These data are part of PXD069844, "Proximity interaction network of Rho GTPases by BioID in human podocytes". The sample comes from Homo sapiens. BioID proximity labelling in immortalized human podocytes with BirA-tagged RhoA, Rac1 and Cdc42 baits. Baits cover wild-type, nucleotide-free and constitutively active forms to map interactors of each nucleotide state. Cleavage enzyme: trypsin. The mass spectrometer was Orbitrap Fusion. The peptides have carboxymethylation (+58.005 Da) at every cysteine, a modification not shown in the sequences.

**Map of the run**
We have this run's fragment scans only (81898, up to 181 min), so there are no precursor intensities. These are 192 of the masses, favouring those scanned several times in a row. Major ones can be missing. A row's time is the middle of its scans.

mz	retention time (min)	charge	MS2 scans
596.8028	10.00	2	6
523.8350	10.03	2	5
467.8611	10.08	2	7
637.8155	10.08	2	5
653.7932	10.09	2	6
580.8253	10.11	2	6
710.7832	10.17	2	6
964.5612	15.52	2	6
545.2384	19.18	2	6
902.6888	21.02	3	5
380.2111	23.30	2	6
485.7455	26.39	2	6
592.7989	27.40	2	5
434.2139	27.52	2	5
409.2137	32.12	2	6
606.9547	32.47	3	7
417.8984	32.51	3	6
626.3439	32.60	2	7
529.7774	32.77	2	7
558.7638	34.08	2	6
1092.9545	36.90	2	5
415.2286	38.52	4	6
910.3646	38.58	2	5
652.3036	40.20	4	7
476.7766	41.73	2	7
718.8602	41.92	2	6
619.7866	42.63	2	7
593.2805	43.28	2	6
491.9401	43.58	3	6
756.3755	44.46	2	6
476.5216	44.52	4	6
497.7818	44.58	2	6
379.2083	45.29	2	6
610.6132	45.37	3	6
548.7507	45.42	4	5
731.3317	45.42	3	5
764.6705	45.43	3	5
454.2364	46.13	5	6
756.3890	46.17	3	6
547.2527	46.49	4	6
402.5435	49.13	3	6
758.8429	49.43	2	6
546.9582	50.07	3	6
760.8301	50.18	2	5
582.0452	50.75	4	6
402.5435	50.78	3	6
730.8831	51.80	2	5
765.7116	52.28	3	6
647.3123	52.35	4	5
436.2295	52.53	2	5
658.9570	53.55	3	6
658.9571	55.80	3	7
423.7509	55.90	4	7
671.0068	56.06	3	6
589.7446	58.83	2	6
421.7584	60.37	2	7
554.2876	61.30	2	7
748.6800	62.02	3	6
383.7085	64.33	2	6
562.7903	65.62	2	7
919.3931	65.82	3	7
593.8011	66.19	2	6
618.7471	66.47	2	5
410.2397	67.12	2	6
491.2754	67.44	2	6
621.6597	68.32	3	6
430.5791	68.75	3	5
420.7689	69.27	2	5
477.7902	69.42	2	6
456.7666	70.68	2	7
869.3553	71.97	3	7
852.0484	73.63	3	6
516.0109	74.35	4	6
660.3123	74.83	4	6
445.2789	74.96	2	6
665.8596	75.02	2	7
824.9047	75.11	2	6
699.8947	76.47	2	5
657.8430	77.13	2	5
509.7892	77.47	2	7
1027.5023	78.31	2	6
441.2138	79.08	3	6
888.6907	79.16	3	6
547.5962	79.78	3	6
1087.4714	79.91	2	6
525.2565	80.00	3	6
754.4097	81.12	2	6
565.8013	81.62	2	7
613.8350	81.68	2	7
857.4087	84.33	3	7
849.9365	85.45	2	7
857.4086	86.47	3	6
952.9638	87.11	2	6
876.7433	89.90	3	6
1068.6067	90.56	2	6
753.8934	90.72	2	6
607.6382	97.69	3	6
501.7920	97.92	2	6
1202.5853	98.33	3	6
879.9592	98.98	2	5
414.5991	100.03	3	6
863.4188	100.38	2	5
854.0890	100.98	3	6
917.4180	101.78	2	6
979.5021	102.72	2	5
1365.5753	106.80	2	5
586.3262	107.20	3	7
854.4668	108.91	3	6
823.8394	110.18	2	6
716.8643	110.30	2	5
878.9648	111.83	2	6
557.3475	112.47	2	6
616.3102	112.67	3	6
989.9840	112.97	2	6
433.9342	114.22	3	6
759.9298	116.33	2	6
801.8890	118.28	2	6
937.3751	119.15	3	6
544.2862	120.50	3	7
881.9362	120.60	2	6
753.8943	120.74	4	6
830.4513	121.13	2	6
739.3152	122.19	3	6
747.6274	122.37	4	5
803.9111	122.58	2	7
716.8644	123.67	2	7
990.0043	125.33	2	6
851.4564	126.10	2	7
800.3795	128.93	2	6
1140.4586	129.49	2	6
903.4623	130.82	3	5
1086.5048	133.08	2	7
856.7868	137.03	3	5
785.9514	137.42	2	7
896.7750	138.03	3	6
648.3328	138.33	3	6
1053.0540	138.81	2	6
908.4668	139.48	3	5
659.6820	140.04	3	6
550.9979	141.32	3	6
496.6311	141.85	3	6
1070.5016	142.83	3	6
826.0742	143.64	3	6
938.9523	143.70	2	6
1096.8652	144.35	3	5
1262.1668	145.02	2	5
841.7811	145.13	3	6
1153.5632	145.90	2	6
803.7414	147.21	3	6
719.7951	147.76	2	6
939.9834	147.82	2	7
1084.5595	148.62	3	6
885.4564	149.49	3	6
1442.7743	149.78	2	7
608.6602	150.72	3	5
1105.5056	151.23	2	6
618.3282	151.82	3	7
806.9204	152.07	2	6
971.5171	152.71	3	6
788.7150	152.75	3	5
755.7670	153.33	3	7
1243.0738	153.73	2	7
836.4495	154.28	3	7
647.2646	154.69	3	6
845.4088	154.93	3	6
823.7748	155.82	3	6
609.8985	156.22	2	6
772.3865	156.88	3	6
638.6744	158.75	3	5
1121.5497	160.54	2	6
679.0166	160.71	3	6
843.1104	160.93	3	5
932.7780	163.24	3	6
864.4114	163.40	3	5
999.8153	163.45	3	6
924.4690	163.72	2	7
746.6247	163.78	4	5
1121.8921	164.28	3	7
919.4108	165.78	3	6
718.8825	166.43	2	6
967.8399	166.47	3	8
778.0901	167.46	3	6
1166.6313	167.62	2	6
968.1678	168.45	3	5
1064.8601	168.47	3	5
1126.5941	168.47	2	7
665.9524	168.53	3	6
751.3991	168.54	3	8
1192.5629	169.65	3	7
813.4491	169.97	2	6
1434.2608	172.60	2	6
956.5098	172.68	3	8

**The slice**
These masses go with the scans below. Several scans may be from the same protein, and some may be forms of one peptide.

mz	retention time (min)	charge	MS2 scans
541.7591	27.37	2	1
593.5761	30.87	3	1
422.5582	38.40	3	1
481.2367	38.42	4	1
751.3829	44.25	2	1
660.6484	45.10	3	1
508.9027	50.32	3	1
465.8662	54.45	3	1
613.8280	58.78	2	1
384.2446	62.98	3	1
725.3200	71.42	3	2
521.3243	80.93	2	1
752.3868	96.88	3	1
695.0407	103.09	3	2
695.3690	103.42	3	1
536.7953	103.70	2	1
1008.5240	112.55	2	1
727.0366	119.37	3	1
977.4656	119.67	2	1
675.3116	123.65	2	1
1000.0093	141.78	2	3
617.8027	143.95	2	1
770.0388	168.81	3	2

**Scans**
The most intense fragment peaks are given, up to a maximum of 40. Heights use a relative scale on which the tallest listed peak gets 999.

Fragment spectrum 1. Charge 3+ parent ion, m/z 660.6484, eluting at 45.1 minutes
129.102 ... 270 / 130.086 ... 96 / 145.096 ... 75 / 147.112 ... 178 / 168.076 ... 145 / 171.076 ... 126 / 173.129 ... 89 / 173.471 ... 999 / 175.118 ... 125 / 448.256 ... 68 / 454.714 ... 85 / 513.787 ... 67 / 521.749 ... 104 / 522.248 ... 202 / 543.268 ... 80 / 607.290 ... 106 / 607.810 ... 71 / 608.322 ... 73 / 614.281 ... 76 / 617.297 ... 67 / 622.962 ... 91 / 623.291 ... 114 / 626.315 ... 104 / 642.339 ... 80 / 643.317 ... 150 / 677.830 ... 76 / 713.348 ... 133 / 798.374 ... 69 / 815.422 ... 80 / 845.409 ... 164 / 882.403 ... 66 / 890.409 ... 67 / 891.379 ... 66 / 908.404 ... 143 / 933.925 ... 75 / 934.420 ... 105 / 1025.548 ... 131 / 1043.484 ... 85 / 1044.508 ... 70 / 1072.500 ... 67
Peak labels: no ion series assigned
Best candidate: unassigned

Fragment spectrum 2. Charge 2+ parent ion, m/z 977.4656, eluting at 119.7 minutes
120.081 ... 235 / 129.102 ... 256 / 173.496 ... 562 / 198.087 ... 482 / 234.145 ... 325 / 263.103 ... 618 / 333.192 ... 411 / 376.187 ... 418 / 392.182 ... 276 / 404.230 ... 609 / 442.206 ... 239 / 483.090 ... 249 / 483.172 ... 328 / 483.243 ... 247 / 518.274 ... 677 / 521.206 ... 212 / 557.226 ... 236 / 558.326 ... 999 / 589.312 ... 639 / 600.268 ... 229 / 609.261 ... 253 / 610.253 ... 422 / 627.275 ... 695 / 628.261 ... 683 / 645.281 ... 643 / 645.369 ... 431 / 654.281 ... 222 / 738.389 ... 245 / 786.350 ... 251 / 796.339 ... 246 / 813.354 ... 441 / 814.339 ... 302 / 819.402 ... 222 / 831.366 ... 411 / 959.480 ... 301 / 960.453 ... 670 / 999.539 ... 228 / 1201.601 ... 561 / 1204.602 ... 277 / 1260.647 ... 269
Peak labels: y2 at 234.145, y5 at 558.326, y6 at 645.369, y7 at 999.539, y9 at 1201.601, b2 at 263.103, b3 at 376.187, b5 at 654.281, y1-H2O at 129.102, DLY internal at 392.182, F immonium at 120.081
Best candidate: FDLYDVDSK[Biotin]SPNLSK [90%]
Protein: Copine-8 (CPNE8, Q86YQ8)

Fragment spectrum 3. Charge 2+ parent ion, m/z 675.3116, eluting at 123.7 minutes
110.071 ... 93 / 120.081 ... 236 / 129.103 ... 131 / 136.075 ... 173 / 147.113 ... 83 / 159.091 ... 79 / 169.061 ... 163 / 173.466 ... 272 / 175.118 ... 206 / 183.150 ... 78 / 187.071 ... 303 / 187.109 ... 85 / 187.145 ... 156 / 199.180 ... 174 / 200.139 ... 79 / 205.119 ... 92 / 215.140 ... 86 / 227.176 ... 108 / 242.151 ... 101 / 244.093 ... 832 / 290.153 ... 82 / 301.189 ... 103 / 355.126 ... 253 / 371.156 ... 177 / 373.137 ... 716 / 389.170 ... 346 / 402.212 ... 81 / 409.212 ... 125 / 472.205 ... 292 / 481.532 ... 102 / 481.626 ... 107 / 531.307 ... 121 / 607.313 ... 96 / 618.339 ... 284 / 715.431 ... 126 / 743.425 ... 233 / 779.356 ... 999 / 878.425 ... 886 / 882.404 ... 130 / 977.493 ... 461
Peak labels: y1 at 175.118, y4 at 531.307, y5 at 618.339, y6 at 779.356, y7 at 878.425, y8 at 977.493, b2 at 187.071, b3 at 244.093, b4 at 373.137, b5 at 472.205, b2-H2O at 169.061, b4-H2O at 355.126, W immonium at 159.091
Best candidate: [Acetyl]-SGGEVVCSGWLR [99%]
Protein: GRB2-associated-binding protein 1 (GAB1, Q13480)

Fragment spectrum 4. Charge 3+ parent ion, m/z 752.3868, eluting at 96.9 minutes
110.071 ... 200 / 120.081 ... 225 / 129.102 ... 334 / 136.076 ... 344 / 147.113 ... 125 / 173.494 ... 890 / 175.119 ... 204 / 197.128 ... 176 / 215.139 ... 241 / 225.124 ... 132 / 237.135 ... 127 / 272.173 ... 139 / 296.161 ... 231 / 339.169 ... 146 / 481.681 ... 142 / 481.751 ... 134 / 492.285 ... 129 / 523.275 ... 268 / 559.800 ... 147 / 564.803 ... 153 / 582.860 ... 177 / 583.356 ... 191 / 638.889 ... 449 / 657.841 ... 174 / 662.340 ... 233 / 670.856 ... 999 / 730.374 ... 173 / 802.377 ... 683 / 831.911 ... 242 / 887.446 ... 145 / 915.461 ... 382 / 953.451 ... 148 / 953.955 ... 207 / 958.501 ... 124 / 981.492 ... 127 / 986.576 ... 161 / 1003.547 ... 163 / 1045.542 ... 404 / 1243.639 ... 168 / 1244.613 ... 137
Peak labels: y1 at 175.119, y2 at 272.173, y9 at 1045.542, y9++ at 523.275, y11 at 1243.639, y12++ at 670.856, b2 at 237.135, b7 at 802.377, b8 at 915.461, y10-H2O++ at 564.803, y12-NH3++ at 662.340, PPT internal at 296.161, H immonium at 110.071, Y immonium at 136.076
Best candidate: HVSISYDIPPTPGNTYQIPR [90%]
Protein: GRB2-associated-binding protein 1 (GAB1, Q13480)

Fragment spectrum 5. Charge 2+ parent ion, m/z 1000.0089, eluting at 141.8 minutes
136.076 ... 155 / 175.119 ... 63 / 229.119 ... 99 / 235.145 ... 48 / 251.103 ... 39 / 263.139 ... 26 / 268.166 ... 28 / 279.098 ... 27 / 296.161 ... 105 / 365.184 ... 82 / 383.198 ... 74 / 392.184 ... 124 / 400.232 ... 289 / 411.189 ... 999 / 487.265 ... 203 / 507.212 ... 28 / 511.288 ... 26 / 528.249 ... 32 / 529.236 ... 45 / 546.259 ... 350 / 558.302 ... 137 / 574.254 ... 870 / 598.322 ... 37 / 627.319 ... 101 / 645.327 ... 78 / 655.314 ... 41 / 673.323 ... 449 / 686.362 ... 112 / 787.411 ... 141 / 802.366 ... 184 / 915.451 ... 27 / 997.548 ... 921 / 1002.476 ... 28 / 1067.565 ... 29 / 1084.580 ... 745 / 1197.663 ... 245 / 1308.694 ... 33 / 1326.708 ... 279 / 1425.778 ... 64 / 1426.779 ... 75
Peak labels: y1 at 175.119, y3 at 400.232, y4 at 487.265, y5 at 558.302, y6 at 686.362, y7 at 787.411, y9 at 997.548, y10 at 1084.580, y11 at 1197.663, y12 at 1326.708, y13 at 1425.778, b3 at 296.161, b4 at 411.189, b5 at 574.254, b6 at 673.323, b7 at 802.366, b8 at 915.451, b9 at 1002.476, y12-H2O at 1308.694, b6-H2O at 655.314, a3 at 268.166, a5 at 546.259, a6 at 645.327, LD internal at 229.119, YV-CO internal at 235.145, DY-CO internal at 251.103, YV internal at 263.139, DY internal at 279.098, LDY internal at 392.184, DYVE internal at 507.212, PLTQA internal at 511.288, PLTQAS internal at 598.322, Y immonium at 136.076, y13 isotope at 1426.779
Best candidate: [Gln->pyro-Glu]-QALDYVELSPLTQASPQR [99%]
Protein: TRIO and F-actin-binding protein (TRIOBP, Q9H2D6)

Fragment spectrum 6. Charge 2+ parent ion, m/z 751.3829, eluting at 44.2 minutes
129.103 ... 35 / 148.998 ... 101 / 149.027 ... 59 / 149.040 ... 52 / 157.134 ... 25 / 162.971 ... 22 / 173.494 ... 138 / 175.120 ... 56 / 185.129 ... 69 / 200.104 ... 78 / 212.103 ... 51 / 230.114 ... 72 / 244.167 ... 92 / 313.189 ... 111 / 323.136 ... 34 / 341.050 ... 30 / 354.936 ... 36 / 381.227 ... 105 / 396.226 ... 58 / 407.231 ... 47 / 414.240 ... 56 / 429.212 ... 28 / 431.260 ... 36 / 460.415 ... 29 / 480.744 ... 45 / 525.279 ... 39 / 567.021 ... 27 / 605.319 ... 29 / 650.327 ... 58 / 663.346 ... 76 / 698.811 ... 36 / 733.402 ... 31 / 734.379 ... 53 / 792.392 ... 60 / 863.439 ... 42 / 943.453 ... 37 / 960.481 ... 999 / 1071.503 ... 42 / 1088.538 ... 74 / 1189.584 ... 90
Peak labels: y1 at 175.120, y6 at 663.346, y7 at 792.392, y9 at 960.481, y9++ at 480.744, y10 at 1088.538, y11 at 1189.584, b2 at 185.129, b3 at 313.189, b4 at 414.240, y9-NH3 at 943.453, y10-NH3 at 1071.503, y12-H2O++ at 650.327, b4-H2O at 396.226, a2 at 157.134, AQ internal at 200.104, QT-H2O internal at 212.103, QT internal at 230.114, AQTQ internal at 429.212
Best candidate: IAQTQPAESNSISR [99%]
Protein: Band 4.1-like protein 4A (EPB41L4A, Q9HCS5)

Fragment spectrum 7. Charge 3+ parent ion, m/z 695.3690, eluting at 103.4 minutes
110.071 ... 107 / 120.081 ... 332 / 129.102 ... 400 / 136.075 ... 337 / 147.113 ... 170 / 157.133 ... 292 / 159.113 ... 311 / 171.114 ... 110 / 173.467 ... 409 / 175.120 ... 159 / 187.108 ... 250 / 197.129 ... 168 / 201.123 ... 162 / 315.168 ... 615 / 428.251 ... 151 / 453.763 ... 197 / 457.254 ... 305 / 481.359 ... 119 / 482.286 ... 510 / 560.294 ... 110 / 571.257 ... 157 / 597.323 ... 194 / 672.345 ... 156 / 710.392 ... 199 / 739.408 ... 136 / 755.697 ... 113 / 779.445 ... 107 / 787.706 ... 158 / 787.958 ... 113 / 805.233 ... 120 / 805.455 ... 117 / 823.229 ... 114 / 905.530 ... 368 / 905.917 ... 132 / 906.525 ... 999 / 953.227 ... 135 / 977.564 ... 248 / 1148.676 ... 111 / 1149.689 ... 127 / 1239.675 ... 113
Peak labels: y1 at 175.120, y4 at 482.286, y6 at 710.392, y8 at 906.525, y8++ at 453.763, y9 at 977.564, b2 at 187.108, b3 at 315.168, b4 at 428.251, a2 at 159.113, VA internal at 171.114, PV internal at 197.129, H immonium at 110.071, F immonium at 120.081, Y immonium at 136.075
Best candidate: SVQLYGPTNFAPVIN[Deamidated]HVAR [90%]
Protein: Copine-8 (CPNE8, Q86YQ8)

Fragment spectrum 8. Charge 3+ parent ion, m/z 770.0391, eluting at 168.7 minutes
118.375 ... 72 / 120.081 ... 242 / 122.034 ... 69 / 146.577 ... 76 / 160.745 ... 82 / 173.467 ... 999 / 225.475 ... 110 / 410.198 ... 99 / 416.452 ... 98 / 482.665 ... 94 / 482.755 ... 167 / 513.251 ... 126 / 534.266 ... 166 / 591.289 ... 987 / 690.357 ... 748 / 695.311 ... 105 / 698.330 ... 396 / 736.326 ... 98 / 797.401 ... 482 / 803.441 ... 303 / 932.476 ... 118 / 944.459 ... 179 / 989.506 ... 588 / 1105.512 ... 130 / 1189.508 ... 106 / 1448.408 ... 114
Peak labels: y5 at 534.266, y6 at 591.289, y7 at 690.357, y8 at 803.441, y9 at 932.476, y10 at 989.506, b4 at 513.251, b6 at 698.330, b7 at 797.401, b8 at 944.459, b10-NH3 at 1189.508, F immonium at 120.081
Best candidate: HDFLGQVFCTLGEIVGSQGSR [99%]
Protein: Copine-8 (CPNE8, Q86YQ8)

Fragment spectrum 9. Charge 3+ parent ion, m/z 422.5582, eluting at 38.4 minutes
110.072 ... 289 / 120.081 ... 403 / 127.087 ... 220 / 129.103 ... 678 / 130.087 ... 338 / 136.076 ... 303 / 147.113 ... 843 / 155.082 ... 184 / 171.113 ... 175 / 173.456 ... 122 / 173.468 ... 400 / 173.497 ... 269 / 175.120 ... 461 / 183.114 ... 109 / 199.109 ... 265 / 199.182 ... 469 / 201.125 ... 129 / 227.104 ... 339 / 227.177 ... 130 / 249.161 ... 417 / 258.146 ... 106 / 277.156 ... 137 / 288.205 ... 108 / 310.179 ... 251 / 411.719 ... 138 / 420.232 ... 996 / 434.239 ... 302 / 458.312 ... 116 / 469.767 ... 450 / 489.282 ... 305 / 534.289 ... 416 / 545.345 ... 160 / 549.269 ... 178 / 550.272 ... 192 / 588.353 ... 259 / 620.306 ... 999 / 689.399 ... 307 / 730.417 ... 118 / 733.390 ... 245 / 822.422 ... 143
Peak labels: y1 at 175.120, y8++ at 420.232, y9++ at 469.767, y10++ at 534.289, b2 at 199.109, y8-NH3 at 822.422, y8-NH3++ at 411.719, a2 at 171.113
Best candidate: TPEVPAGEGPRR [90%]
Protein: TRIO and F-actin-binding protein (TRIOBP, Q9H2D6)

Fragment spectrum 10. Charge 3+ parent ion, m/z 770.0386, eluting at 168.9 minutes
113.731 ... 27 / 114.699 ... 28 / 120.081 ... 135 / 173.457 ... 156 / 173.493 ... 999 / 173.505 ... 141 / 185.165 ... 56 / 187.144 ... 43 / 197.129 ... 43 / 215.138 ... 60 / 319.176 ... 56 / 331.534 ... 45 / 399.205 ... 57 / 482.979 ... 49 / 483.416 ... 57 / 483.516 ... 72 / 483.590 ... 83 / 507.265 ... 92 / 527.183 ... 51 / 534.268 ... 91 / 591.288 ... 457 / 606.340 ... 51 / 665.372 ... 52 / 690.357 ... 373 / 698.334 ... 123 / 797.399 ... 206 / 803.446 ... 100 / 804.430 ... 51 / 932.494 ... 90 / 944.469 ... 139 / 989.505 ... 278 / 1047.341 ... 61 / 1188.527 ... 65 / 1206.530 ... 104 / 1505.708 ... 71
Same precursor as scan 8 and at about the same time. Shared peaks include that scan's b7, b8, y5, y6, y7, y8, y9 and y10.
Peak labels: y3 at 319.176, y5 at 534.268, y6 at 591.288, y7 at 690.357, y8 at 803.446, y9 at 932.494, y10 at 989.505, b6 at 698.334, b7 at 797.399, b7++ at 399.205, b8 at 944.469, b10 at 1206.530, b13 at 1505.708, b10-H2O at 1188.527, F immonium at 120.081
Best candidate: HDFLGQVFCTLGEIVGSQGSR [99%]
Protein: Copine-8 (CPNE8, Q86YQ8)

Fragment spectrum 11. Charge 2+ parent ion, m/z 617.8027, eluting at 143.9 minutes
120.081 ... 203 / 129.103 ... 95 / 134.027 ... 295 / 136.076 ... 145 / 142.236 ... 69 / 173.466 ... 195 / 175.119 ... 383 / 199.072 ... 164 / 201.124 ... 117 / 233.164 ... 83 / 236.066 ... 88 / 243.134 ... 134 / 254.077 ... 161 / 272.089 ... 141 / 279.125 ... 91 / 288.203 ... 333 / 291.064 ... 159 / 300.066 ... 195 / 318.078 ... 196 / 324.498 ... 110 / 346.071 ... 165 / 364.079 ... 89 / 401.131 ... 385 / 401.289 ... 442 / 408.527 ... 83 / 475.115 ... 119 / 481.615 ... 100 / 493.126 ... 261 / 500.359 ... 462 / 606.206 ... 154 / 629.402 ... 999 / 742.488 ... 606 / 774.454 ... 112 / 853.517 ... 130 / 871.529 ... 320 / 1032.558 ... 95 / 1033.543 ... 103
Peak labels: y1 at 175.119, y2 at 288.203, y3 at 401.289, y4 at 500.359, y5 at 629.402, y6 at 742.488, y7 at 871.529, y8 at 1032.558, b3 at 364.079, b4 at 493.126, b5 at 606.206, y7-H2O at 853.517, b3-H2O at 346.071, b4-H2O at 475.115, EL internal at 243.134, CE internal at 291.064
Best candidate: [Formyl]-SSCELEVLLR [85%]
Protein: TRIO and F-actin-binding protein (TRIOBP, Q9H2D6)

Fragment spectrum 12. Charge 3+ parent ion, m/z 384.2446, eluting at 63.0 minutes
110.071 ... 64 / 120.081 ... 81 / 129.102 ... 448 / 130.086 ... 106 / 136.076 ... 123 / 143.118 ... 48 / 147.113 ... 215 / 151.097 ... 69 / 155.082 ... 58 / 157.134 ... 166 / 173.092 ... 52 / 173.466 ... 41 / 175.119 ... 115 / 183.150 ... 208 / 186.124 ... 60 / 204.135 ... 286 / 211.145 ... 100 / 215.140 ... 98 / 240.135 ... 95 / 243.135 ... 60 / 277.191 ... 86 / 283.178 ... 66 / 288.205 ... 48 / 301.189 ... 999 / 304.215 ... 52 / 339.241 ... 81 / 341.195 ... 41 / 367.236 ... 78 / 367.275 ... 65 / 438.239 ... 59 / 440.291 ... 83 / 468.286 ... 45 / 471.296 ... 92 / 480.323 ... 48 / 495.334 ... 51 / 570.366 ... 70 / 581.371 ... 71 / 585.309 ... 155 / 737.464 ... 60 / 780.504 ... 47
Peak labels: y1 at 147.113, y2 at 204.135, y3 at 301.189, y3++ at 151.097, y5 at 471.296, y6 at 570.366, y8 at 780.504, b2 at 243.135, b4 at 468.286, b5 at 581.371, b7 at 737.464, y1-H2O at 129.102, y1-NH3 at 130.086, y2-H2O at 186.124, y3-H2O at 283.178, a2 at 215.140, a4 at 440.291, PG internal at 155.082, PI-CO internal at 183.150, PI internal at 211.145, KPI internal at 339.241, PIVG internal at 367.236, PIVGI internal at 480.323
Best candidate: LEKPIVGIPGK [99%]
Protein: Copine-8 (CPNE8, Q86YQ8)

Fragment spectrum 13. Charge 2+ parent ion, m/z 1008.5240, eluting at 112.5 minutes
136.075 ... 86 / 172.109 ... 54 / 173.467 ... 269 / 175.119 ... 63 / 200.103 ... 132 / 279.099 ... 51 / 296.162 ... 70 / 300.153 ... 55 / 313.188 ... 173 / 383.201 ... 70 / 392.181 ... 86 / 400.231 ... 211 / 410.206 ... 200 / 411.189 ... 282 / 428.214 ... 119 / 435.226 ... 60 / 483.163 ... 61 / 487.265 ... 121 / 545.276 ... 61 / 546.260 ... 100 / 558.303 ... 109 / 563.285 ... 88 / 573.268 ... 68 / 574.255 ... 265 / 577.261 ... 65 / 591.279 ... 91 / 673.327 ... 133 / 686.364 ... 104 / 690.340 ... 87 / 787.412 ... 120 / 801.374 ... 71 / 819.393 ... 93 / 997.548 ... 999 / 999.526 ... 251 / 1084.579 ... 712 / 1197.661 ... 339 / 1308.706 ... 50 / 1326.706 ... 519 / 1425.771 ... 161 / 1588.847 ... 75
Compared with scan 5, this peptide measures about 17.03 Da heavier. The peaks in common include scan 5's y5, y6, y7, y9, y10, y11, y12 and y13. Shifted by that mass: that scan's b3 to 313.188, b4 to 428.214, b5 to 591.279, b6 to 690.340, b7 to 819.393.
Peak labels: y1 at 175.119, y3 at 400.231, y4 at 487.265, y5 at 558.303, y6 at 686.364, y7 at 787.412, y9 at 997.548, y10 at 1084.579, y11 at 1197.661, y12 at 1326.706, y13 at 1425.771, y14 at 1588.847, b2 at 200.103, b3 at 313.188, b4 at 428.214, b5 at 591.279, b6 at 690.340, b7 at 819.393, y3-NH3 at 383.201, y12-H2O at 1308.706, b3-NH3 at 296.162, b4-H2O at 410.206, b4-NH3 at 411.189, b5-H2O at 573.268, b5-NH3 at 574.255, b6-NH3 at 673.327, b7-H2O at 801.374, a2 at 172.109, a5 at 563.285, parent-H2O++ at 999.526, DY internal at 279.099, LDY internal at 392.181, Y immonium at 136.075
Best candidate: QALDYVELSPLTQASPQR [99%]
Protein: TRIO and F-actin-binding protein (TRIOBP, Q9H2D6)

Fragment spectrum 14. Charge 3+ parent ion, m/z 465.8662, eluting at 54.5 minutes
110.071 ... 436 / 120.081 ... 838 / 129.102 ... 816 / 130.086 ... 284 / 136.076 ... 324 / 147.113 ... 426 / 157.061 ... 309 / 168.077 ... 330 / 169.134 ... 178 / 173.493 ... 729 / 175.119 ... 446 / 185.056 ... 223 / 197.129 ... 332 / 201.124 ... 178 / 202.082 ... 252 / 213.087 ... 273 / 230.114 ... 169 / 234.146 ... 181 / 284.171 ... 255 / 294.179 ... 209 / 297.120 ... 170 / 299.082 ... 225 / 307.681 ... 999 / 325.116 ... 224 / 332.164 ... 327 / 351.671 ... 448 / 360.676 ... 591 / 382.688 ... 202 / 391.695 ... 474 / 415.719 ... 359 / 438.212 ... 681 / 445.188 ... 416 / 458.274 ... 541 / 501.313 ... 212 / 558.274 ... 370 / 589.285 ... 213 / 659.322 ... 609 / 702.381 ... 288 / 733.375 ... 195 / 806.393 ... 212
Peak labels: y1 at 147.113, y2 at 284.171, y3 at 445.188, y4 at 558.274, y5 at 659.322, y6 at 806.393, b2 at 202.082, y1-H2O at 129.102, y1-NH3 at 130.086, y7-H2O++ at 438.212, b2-NH3 at 185.056, H immonium at 110.071, F immonium at 120.081
Best candidate: SNEDGSFTICHK [99%]
Protein: Copine-8 (CPNE8, Q86YQ8)

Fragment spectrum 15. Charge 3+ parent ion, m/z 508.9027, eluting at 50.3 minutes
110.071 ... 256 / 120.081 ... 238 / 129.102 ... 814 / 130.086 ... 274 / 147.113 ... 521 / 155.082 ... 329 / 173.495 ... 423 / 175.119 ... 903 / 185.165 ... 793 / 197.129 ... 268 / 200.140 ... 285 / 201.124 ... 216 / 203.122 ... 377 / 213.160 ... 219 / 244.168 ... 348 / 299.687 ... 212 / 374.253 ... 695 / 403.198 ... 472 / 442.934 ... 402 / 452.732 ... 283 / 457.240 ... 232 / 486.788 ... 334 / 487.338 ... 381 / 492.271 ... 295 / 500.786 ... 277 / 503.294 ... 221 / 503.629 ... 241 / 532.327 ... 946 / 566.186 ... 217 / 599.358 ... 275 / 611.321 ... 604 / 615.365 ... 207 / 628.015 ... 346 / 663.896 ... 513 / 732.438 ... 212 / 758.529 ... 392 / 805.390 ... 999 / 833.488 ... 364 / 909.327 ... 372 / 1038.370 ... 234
Peak labels: no ion series assigned
Best candidate: no reliable match

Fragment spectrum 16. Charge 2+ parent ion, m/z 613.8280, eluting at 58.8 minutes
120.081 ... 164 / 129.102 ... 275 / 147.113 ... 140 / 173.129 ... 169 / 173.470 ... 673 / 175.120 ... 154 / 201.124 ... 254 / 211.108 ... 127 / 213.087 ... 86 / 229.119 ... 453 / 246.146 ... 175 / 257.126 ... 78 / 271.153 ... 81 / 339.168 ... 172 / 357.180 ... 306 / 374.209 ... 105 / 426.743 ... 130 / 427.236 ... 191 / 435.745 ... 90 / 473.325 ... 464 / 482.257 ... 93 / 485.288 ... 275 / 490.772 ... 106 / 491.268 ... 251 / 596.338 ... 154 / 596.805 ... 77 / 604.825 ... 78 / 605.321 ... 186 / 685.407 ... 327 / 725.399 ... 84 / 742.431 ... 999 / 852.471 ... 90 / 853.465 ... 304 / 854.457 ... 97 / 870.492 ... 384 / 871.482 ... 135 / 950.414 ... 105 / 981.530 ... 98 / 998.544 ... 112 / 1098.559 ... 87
Peak labels: y1 at 147.113, y4 at 473.325, y6 at 685.407, y7 at 742.431, y8 at 870.492, y8++ at 435.745, y9 at 998.544, b2 at 229.119, b3 at 357.180, y1-H2O at 129.102, y7-NH3 at 725.399, y8-H2O at 852.471, y8-NH3 at 853.465, y8-H2O++ at 426.743, y8-NH3++ at 427.236, y9-NH3 at 981.530, y9-H2O++ at 490.772, y9-NH3++ at 491.268, b2-H2O at 211.108, b3-H2O at 339.168, a2 at 201.124, parent-H2O++ at 604.825, parent-NH3++ at 605.321, PD internal at 213.087, QQ internal at 257.126
Best candidate: [Formyl]-SLQQGPDGLRK [70%]; else S[Formyl]LQQGPDGLRK [15%]
Positional isomers that this scan does not fully resolve.
Protein: TRIO and F-actin-binding protein (TRIOBP, Q9H2D6)

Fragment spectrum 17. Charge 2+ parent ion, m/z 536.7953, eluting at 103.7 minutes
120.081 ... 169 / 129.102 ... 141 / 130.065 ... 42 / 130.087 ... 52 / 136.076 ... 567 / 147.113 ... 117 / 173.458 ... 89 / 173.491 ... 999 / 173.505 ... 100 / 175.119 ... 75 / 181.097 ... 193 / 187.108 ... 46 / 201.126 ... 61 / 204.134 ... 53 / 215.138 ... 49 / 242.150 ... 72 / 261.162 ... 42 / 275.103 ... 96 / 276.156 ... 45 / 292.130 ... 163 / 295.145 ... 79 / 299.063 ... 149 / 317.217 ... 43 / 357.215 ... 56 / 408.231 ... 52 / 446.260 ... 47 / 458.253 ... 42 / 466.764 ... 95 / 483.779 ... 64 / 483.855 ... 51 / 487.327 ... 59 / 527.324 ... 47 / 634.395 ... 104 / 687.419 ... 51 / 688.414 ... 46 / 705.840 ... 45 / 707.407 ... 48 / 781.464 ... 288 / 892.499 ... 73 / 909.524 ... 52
Peak labels: y1 at 147.113, y4 at 487.327, y5 at 634.395, y6 at 781.464, y7 at 909.524, b2 at 292.130, y1-H2O at 129.102, y1-NH3 at 130.087, y3-NH3 at 357.215, y7-NH3 at 892.499, b2-NH3 at 275.103, FFL internal at 408.231, F immonium at 120.081, Y immonium at 136.076
Best candidate: YQFFLQVK [99%]
Protein: Band 4.1-like protein 4A (EPB41L4A, Q9HCS5)

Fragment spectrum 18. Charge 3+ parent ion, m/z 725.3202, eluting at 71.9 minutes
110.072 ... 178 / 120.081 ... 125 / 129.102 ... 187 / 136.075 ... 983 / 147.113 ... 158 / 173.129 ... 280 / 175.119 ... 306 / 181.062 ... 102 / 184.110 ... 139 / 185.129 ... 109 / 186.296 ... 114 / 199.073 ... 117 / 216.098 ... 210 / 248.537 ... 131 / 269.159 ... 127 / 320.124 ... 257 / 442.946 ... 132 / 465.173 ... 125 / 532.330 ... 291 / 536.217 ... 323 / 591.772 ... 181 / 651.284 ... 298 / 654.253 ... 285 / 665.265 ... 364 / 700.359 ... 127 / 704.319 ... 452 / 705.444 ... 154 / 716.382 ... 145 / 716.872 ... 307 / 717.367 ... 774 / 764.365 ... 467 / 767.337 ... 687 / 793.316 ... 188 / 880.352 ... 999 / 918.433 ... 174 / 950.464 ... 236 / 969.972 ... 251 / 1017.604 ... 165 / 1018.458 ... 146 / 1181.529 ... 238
Peak labels: y1 at 175.119, y3 at 465.173, y4 at 536.217, y5 at 665.265, y6 at 793.316, y7 at 880.352, y12++ at 704.319, b2 at 216.098, b6 at 654.253, b7 at 767.337, b10 at 1018.458, b11 at 1181.529, b2-NH3 at 199.073, H immonium at 110.072, Y immonium at 136.075
Best candidate: SQEDGHIPPGYISQEACER [99%]
Protein: TRIO and F-actin-binding protein (TRIOBP, Q9H2D6)

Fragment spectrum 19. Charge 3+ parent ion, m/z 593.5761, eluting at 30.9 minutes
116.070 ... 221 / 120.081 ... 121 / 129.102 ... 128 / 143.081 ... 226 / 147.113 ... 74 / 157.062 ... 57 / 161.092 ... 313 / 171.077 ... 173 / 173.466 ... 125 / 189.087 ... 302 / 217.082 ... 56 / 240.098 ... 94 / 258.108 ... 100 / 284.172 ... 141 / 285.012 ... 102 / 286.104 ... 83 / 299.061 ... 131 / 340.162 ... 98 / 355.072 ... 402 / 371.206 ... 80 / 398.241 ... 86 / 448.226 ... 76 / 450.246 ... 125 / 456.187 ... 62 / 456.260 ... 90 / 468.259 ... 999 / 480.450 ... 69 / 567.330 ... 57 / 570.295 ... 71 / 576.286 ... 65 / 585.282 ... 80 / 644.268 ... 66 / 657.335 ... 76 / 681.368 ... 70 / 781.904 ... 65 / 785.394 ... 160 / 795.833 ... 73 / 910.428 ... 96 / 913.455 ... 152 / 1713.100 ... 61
Peak labels: y1 at 147.113, y2 at 284.172, y3 at 371.206, y4 at 468.259, y5 at 567.330, y6 at 681.368, y8 at 910.428, y11++ at 644.268, y14++ at 795.833, b2 at 189.087, y1-H2O at 129.102, y4-H2O at 450.246, b2-H2O at 171.077, b3-H2O at 258.108, a2 at 161.092, SE internal at 217.082
Best candidate: STSSETDCNDNVPSHK [99%]
Protein: GRB2-associated-binding protein 1 (GAB1, Q13480)

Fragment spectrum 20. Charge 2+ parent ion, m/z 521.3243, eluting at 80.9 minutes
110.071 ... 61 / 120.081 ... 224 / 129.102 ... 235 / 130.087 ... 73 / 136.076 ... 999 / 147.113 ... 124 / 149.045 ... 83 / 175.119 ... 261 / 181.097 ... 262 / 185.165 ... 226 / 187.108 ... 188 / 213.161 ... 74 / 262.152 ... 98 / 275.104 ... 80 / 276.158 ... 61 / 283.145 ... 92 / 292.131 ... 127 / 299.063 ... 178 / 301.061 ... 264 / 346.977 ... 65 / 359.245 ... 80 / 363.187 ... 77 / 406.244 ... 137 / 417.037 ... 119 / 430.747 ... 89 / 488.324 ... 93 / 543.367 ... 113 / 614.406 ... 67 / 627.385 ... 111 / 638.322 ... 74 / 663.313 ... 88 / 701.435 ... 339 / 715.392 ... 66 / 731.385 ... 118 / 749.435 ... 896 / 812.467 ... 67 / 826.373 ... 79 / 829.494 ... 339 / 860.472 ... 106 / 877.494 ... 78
Peak labels: y1 at 175.119, y3 at 359.245, y5 at 543.367, y6 at 614.406, y7 at 701.435, y8 at 829.494, b2 at 213.161, y8-NH3 at 812.467, y8-H2O++ at 406.244, a2 at 185.165
Best candidate: VLQSALAAIR [99%]
Protein: Interleukin enhancer-binding factor 2 (ILF2, Q12905)

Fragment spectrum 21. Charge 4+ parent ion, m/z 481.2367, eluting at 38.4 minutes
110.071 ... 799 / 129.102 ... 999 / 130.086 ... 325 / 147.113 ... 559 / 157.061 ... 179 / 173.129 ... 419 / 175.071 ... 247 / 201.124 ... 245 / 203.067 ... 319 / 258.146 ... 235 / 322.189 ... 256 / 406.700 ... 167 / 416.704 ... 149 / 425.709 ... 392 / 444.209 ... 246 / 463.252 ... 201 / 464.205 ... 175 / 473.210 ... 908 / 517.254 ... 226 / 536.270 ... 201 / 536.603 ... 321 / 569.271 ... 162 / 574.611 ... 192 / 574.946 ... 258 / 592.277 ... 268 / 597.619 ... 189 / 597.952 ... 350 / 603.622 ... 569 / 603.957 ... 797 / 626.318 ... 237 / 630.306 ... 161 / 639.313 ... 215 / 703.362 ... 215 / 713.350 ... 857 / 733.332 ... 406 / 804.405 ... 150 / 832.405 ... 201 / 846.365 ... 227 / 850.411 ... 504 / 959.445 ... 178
Peak labels: y1 at 147.113, y4 at 463.252, y5 at 626.318, y6 at 713.350, y7 at 850.411, y7++ at 425.709, y11++ at 639.313, y12++ at 703.362, y14+++ at 536.270, y15+++ at 574.611, y16+++ at 603.622, b2 at 201.124, b9 at 959.445, y1-H2O at 129.102, y1-NH3 at 130.086, y2-NH3 at 258.146, y7-H2O at 832.405, y7-H2O++ at 416.704, y11-H2O++ at 630.306, a2 at 173.129, SD-CO internal at 175.071, SD internal at 203.067, ALH internal at 322.189, H immonium at 110.071, y14+++ isotope at 536.603, y15+++ isotope at 574.946, y16+++ isotope at 603.957
Best candidate: LSDSNKENALHSYSTQK [99%]
Protein: TRIO and F-actin-binding protein (TRIOBP, Q9H2D6)

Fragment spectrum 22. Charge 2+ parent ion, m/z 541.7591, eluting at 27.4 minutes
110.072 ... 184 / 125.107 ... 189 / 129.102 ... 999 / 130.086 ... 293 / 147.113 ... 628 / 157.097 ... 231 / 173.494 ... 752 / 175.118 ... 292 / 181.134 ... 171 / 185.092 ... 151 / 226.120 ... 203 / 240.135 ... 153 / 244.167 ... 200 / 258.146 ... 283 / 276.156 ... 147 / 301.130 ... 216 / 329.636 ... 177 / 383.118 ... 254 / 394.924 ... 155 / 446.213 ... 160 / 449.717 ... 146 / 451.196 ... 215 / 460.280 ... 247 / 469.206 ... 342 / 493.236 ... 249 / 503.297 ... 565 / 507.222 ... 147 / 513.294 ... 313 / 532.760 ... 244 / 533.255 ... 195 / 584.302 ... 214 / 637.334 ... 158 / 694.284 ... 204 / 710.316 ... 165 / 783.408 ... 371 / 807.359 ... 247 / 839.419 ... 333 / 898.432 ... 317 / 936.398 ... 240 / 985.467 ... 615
Peak labels: y1 at 147.113, y2 at 276.156, y4 at 460.280, y7 at 783.408, y8 at 898.432, y8++ at 449.717, y9 at 985.467, y9++ at 493.236, b2 at 185.092, b7 at 694.284, b8 at 807.359, b9 at 936.398, y1-H2O at 129.102, y1-NH3 at 130.086, y2-H2O at 258.146, a2 at 157.097, parent-H2O++ at 532.760, parent-NH3++ at 533.255, H immonium at 110.072
Best candidate: PSDGHEALEK [99%]
Protein: TRIO and F-actin-binding protein (TRIOBP, Q9H2D6)

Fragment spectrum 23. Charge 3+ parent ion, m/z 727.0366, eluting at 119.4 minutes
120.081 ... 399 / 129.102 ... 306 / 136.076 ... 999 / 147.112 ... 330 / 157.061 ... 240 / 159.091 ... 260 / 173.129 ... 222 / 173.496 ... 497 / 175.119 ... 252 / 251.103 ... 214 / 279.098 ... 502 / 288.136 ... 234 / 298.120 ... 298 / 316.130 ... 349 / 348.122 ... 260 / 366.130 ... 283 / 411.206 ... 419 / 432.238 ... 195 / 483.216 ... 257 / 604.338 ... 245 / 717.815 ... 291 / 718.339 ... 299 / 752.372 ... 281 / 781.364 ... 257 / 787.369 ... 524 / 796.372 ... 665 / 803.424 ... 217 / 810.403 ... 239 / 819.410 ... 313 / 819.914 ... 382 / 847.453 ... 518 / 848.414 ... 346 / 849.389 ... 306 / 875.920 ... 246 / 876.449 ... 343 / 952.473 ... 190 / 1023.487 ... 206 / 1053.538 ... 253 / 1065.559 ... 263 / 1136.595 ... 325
Peak labels: y1 at 147.112, y10 at 1065.559, y11 at 1136.595, y16++ at 819.410, b2 at 316.130, y1-H2O at 129.102, y8-NH3 at 876.449, y16-H2O++ at 810.403, b2-H2O at 298.120, b3-H2O at 411.206, a2 at 288.136, EAM[Oxidation] internal at 348.122, W immonium at 159.091, y16++ isotope at 819.914
Best candidate: EWLLAEETAATASAIEAM[Oxidation]KK [90%]
Protein: TRIO and F-actin-binding protein (TRIOBP, Q9H2D6)

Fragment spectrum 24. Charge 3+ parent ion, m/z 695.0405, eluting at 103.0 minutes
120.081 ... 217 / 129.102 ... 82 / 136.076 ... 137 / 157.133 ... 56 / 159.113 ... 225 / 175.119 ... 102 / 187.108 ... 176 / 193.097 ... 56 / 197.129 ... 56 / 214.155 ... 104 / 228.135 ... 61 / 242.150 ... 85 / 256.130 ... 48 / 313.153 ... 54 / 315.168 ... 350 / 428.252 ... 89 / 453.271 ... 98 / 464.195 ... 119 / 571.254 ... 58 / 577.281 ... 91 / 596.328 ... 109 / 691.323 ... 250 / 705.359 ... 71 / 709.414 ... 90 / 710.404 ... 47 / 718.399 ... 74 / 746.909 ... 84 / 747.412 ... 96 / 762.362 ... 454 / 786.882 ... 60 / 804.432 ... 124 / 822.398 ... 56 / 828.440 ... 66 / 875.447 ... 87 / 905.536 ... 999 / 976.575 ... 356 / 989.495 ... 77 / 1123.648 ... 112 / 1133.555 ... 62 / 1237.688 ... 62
Compared with scan 7, this peptide measures about 0.99 Da lighter. The peaks in common include scan 7's b2, b3, b4 and y1. Moved by the same mass, divided by the ion's charge: scan 7's y6 to 709.414, y8 to 905.536, y8++ to 453.271, y9 to 976.575.
Peak labels: y1 at 175.119, y5 at 596.328, y6 at 709.414, y8 at 905.536, y8++ at 453.271, y9 at 976.575, y10 at 1123.648, y11 at 1237.688, y13++ at 718.399, y14++ at 746.909, y15++ at 828.440, b2 at 187.108, b3 at 315.168, b4 at 428.252, a2 at 159.113, PV internal at 197.129, QL-CO internal at 214.155, VQ internal at 228.135, QL internal at 242.150, GPT internal at 256.130, PTN internal at 313.153, F immonium at 120.081, Y immonium at 136.076, y14++ isotope at 747.412
Best candidate: SVQLYGPTNFAPVINHVAR [99%]
Protein: Copine-8 (CPNE8, Q86YQ8)

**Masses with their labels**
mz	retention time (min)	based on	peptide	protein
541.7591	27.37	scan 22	PSDGHEALEK	TRIOBP
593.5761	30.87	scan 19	STSSETDCNDNVPSHK	GAB1
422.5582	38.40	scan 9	TPEVPAGEGPRR	TRIOBP
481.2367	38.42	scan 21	LSDSNKENALHSYSTQK	TRIOBP
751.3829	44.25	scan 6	IAQTQPAESNSISR	EPB41L4A
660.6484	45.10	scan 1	not assigned	-
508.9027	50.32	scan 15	not assigned	-
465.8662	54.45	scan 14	SNEDGSFTICHK	CPNE8
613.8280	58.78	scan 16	[Formyl]-SLQQGPDGLRK (site uncertain)	TRIOBP
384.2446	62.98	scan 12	LEKPIVGIPGK	CPNE8
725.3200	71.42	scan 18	SQEDGHIPPGYISQEACER	TRIOBP
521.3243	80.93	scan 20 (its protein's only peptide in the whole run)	VLQSALAAIR	ILF2 (rests on one peptide)
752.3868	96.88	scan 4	HVSISYDIPPTPGNTYQIPR	GAB1
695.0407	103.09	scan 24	SVQLYGPTNFAPVINHVAR	CPNE8
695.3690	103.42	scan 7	SVQLYGPTNFAPVIN[Deamidated]HVAR	CPNE8
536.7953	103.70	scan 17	YQFFLQVK	EPB41L4A
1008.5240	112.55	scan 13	QALDYVELSPLTQASPQR	TRIOBP
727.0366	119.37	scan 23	EWLLAEETAATASAIEAM[Oxidation]KK	TRIOBP
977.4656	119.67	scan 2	FDLYDVDSK[Biotin]SPNLSK	CPNE8
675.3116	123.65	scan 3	[Acetyl]-SGGEVVCSGWLR	GAB1
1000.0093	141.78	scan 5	[Gln->pyro-Glu]-QALDYVELSPLTQASPQR	TRIOBP
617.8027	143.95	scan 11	[Formyl]-SSCELEVLLR	TRIOBP
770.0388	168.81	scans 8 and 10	HDFLGQVFCTLGEIVGSQGSR	CPNE8

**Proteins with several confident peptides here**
- Scans 2, 7, 8, 10, 12, 14 and 24: 5 peptides of Copine-8 (CPNE8, Q86YQ8). These scans cover residues 95-141, 187-198 and 406-424 of its 564 residues.
- Scans 3, 4 and 19: 3 peptides of GRB2-associated-binding protein 1 (GAB1, Q13480). These scans cover residues 2-13, 206-221 and 302-321 of its 694 residues.
- Scans 5, 9, 11, 13, 16, 18, 21, 22 and 23: 8 peptides of TRIO and F-actin-binding protein (TRIOBP, Q9H2D6). These scans cover residues 1897-1913, 1941-1958, 1997-2008, 2061-2070, 2095-2113, 2145-2164, 2179-2189 and 2278-2287 of its 2365 residues.
- Scans 6 and 17: 2 peptides of Band 4.1-like protein 4A (EPB41L4A, Q9HCS5). These scans cover residues 113-120 and 356-369 of its 686 residues.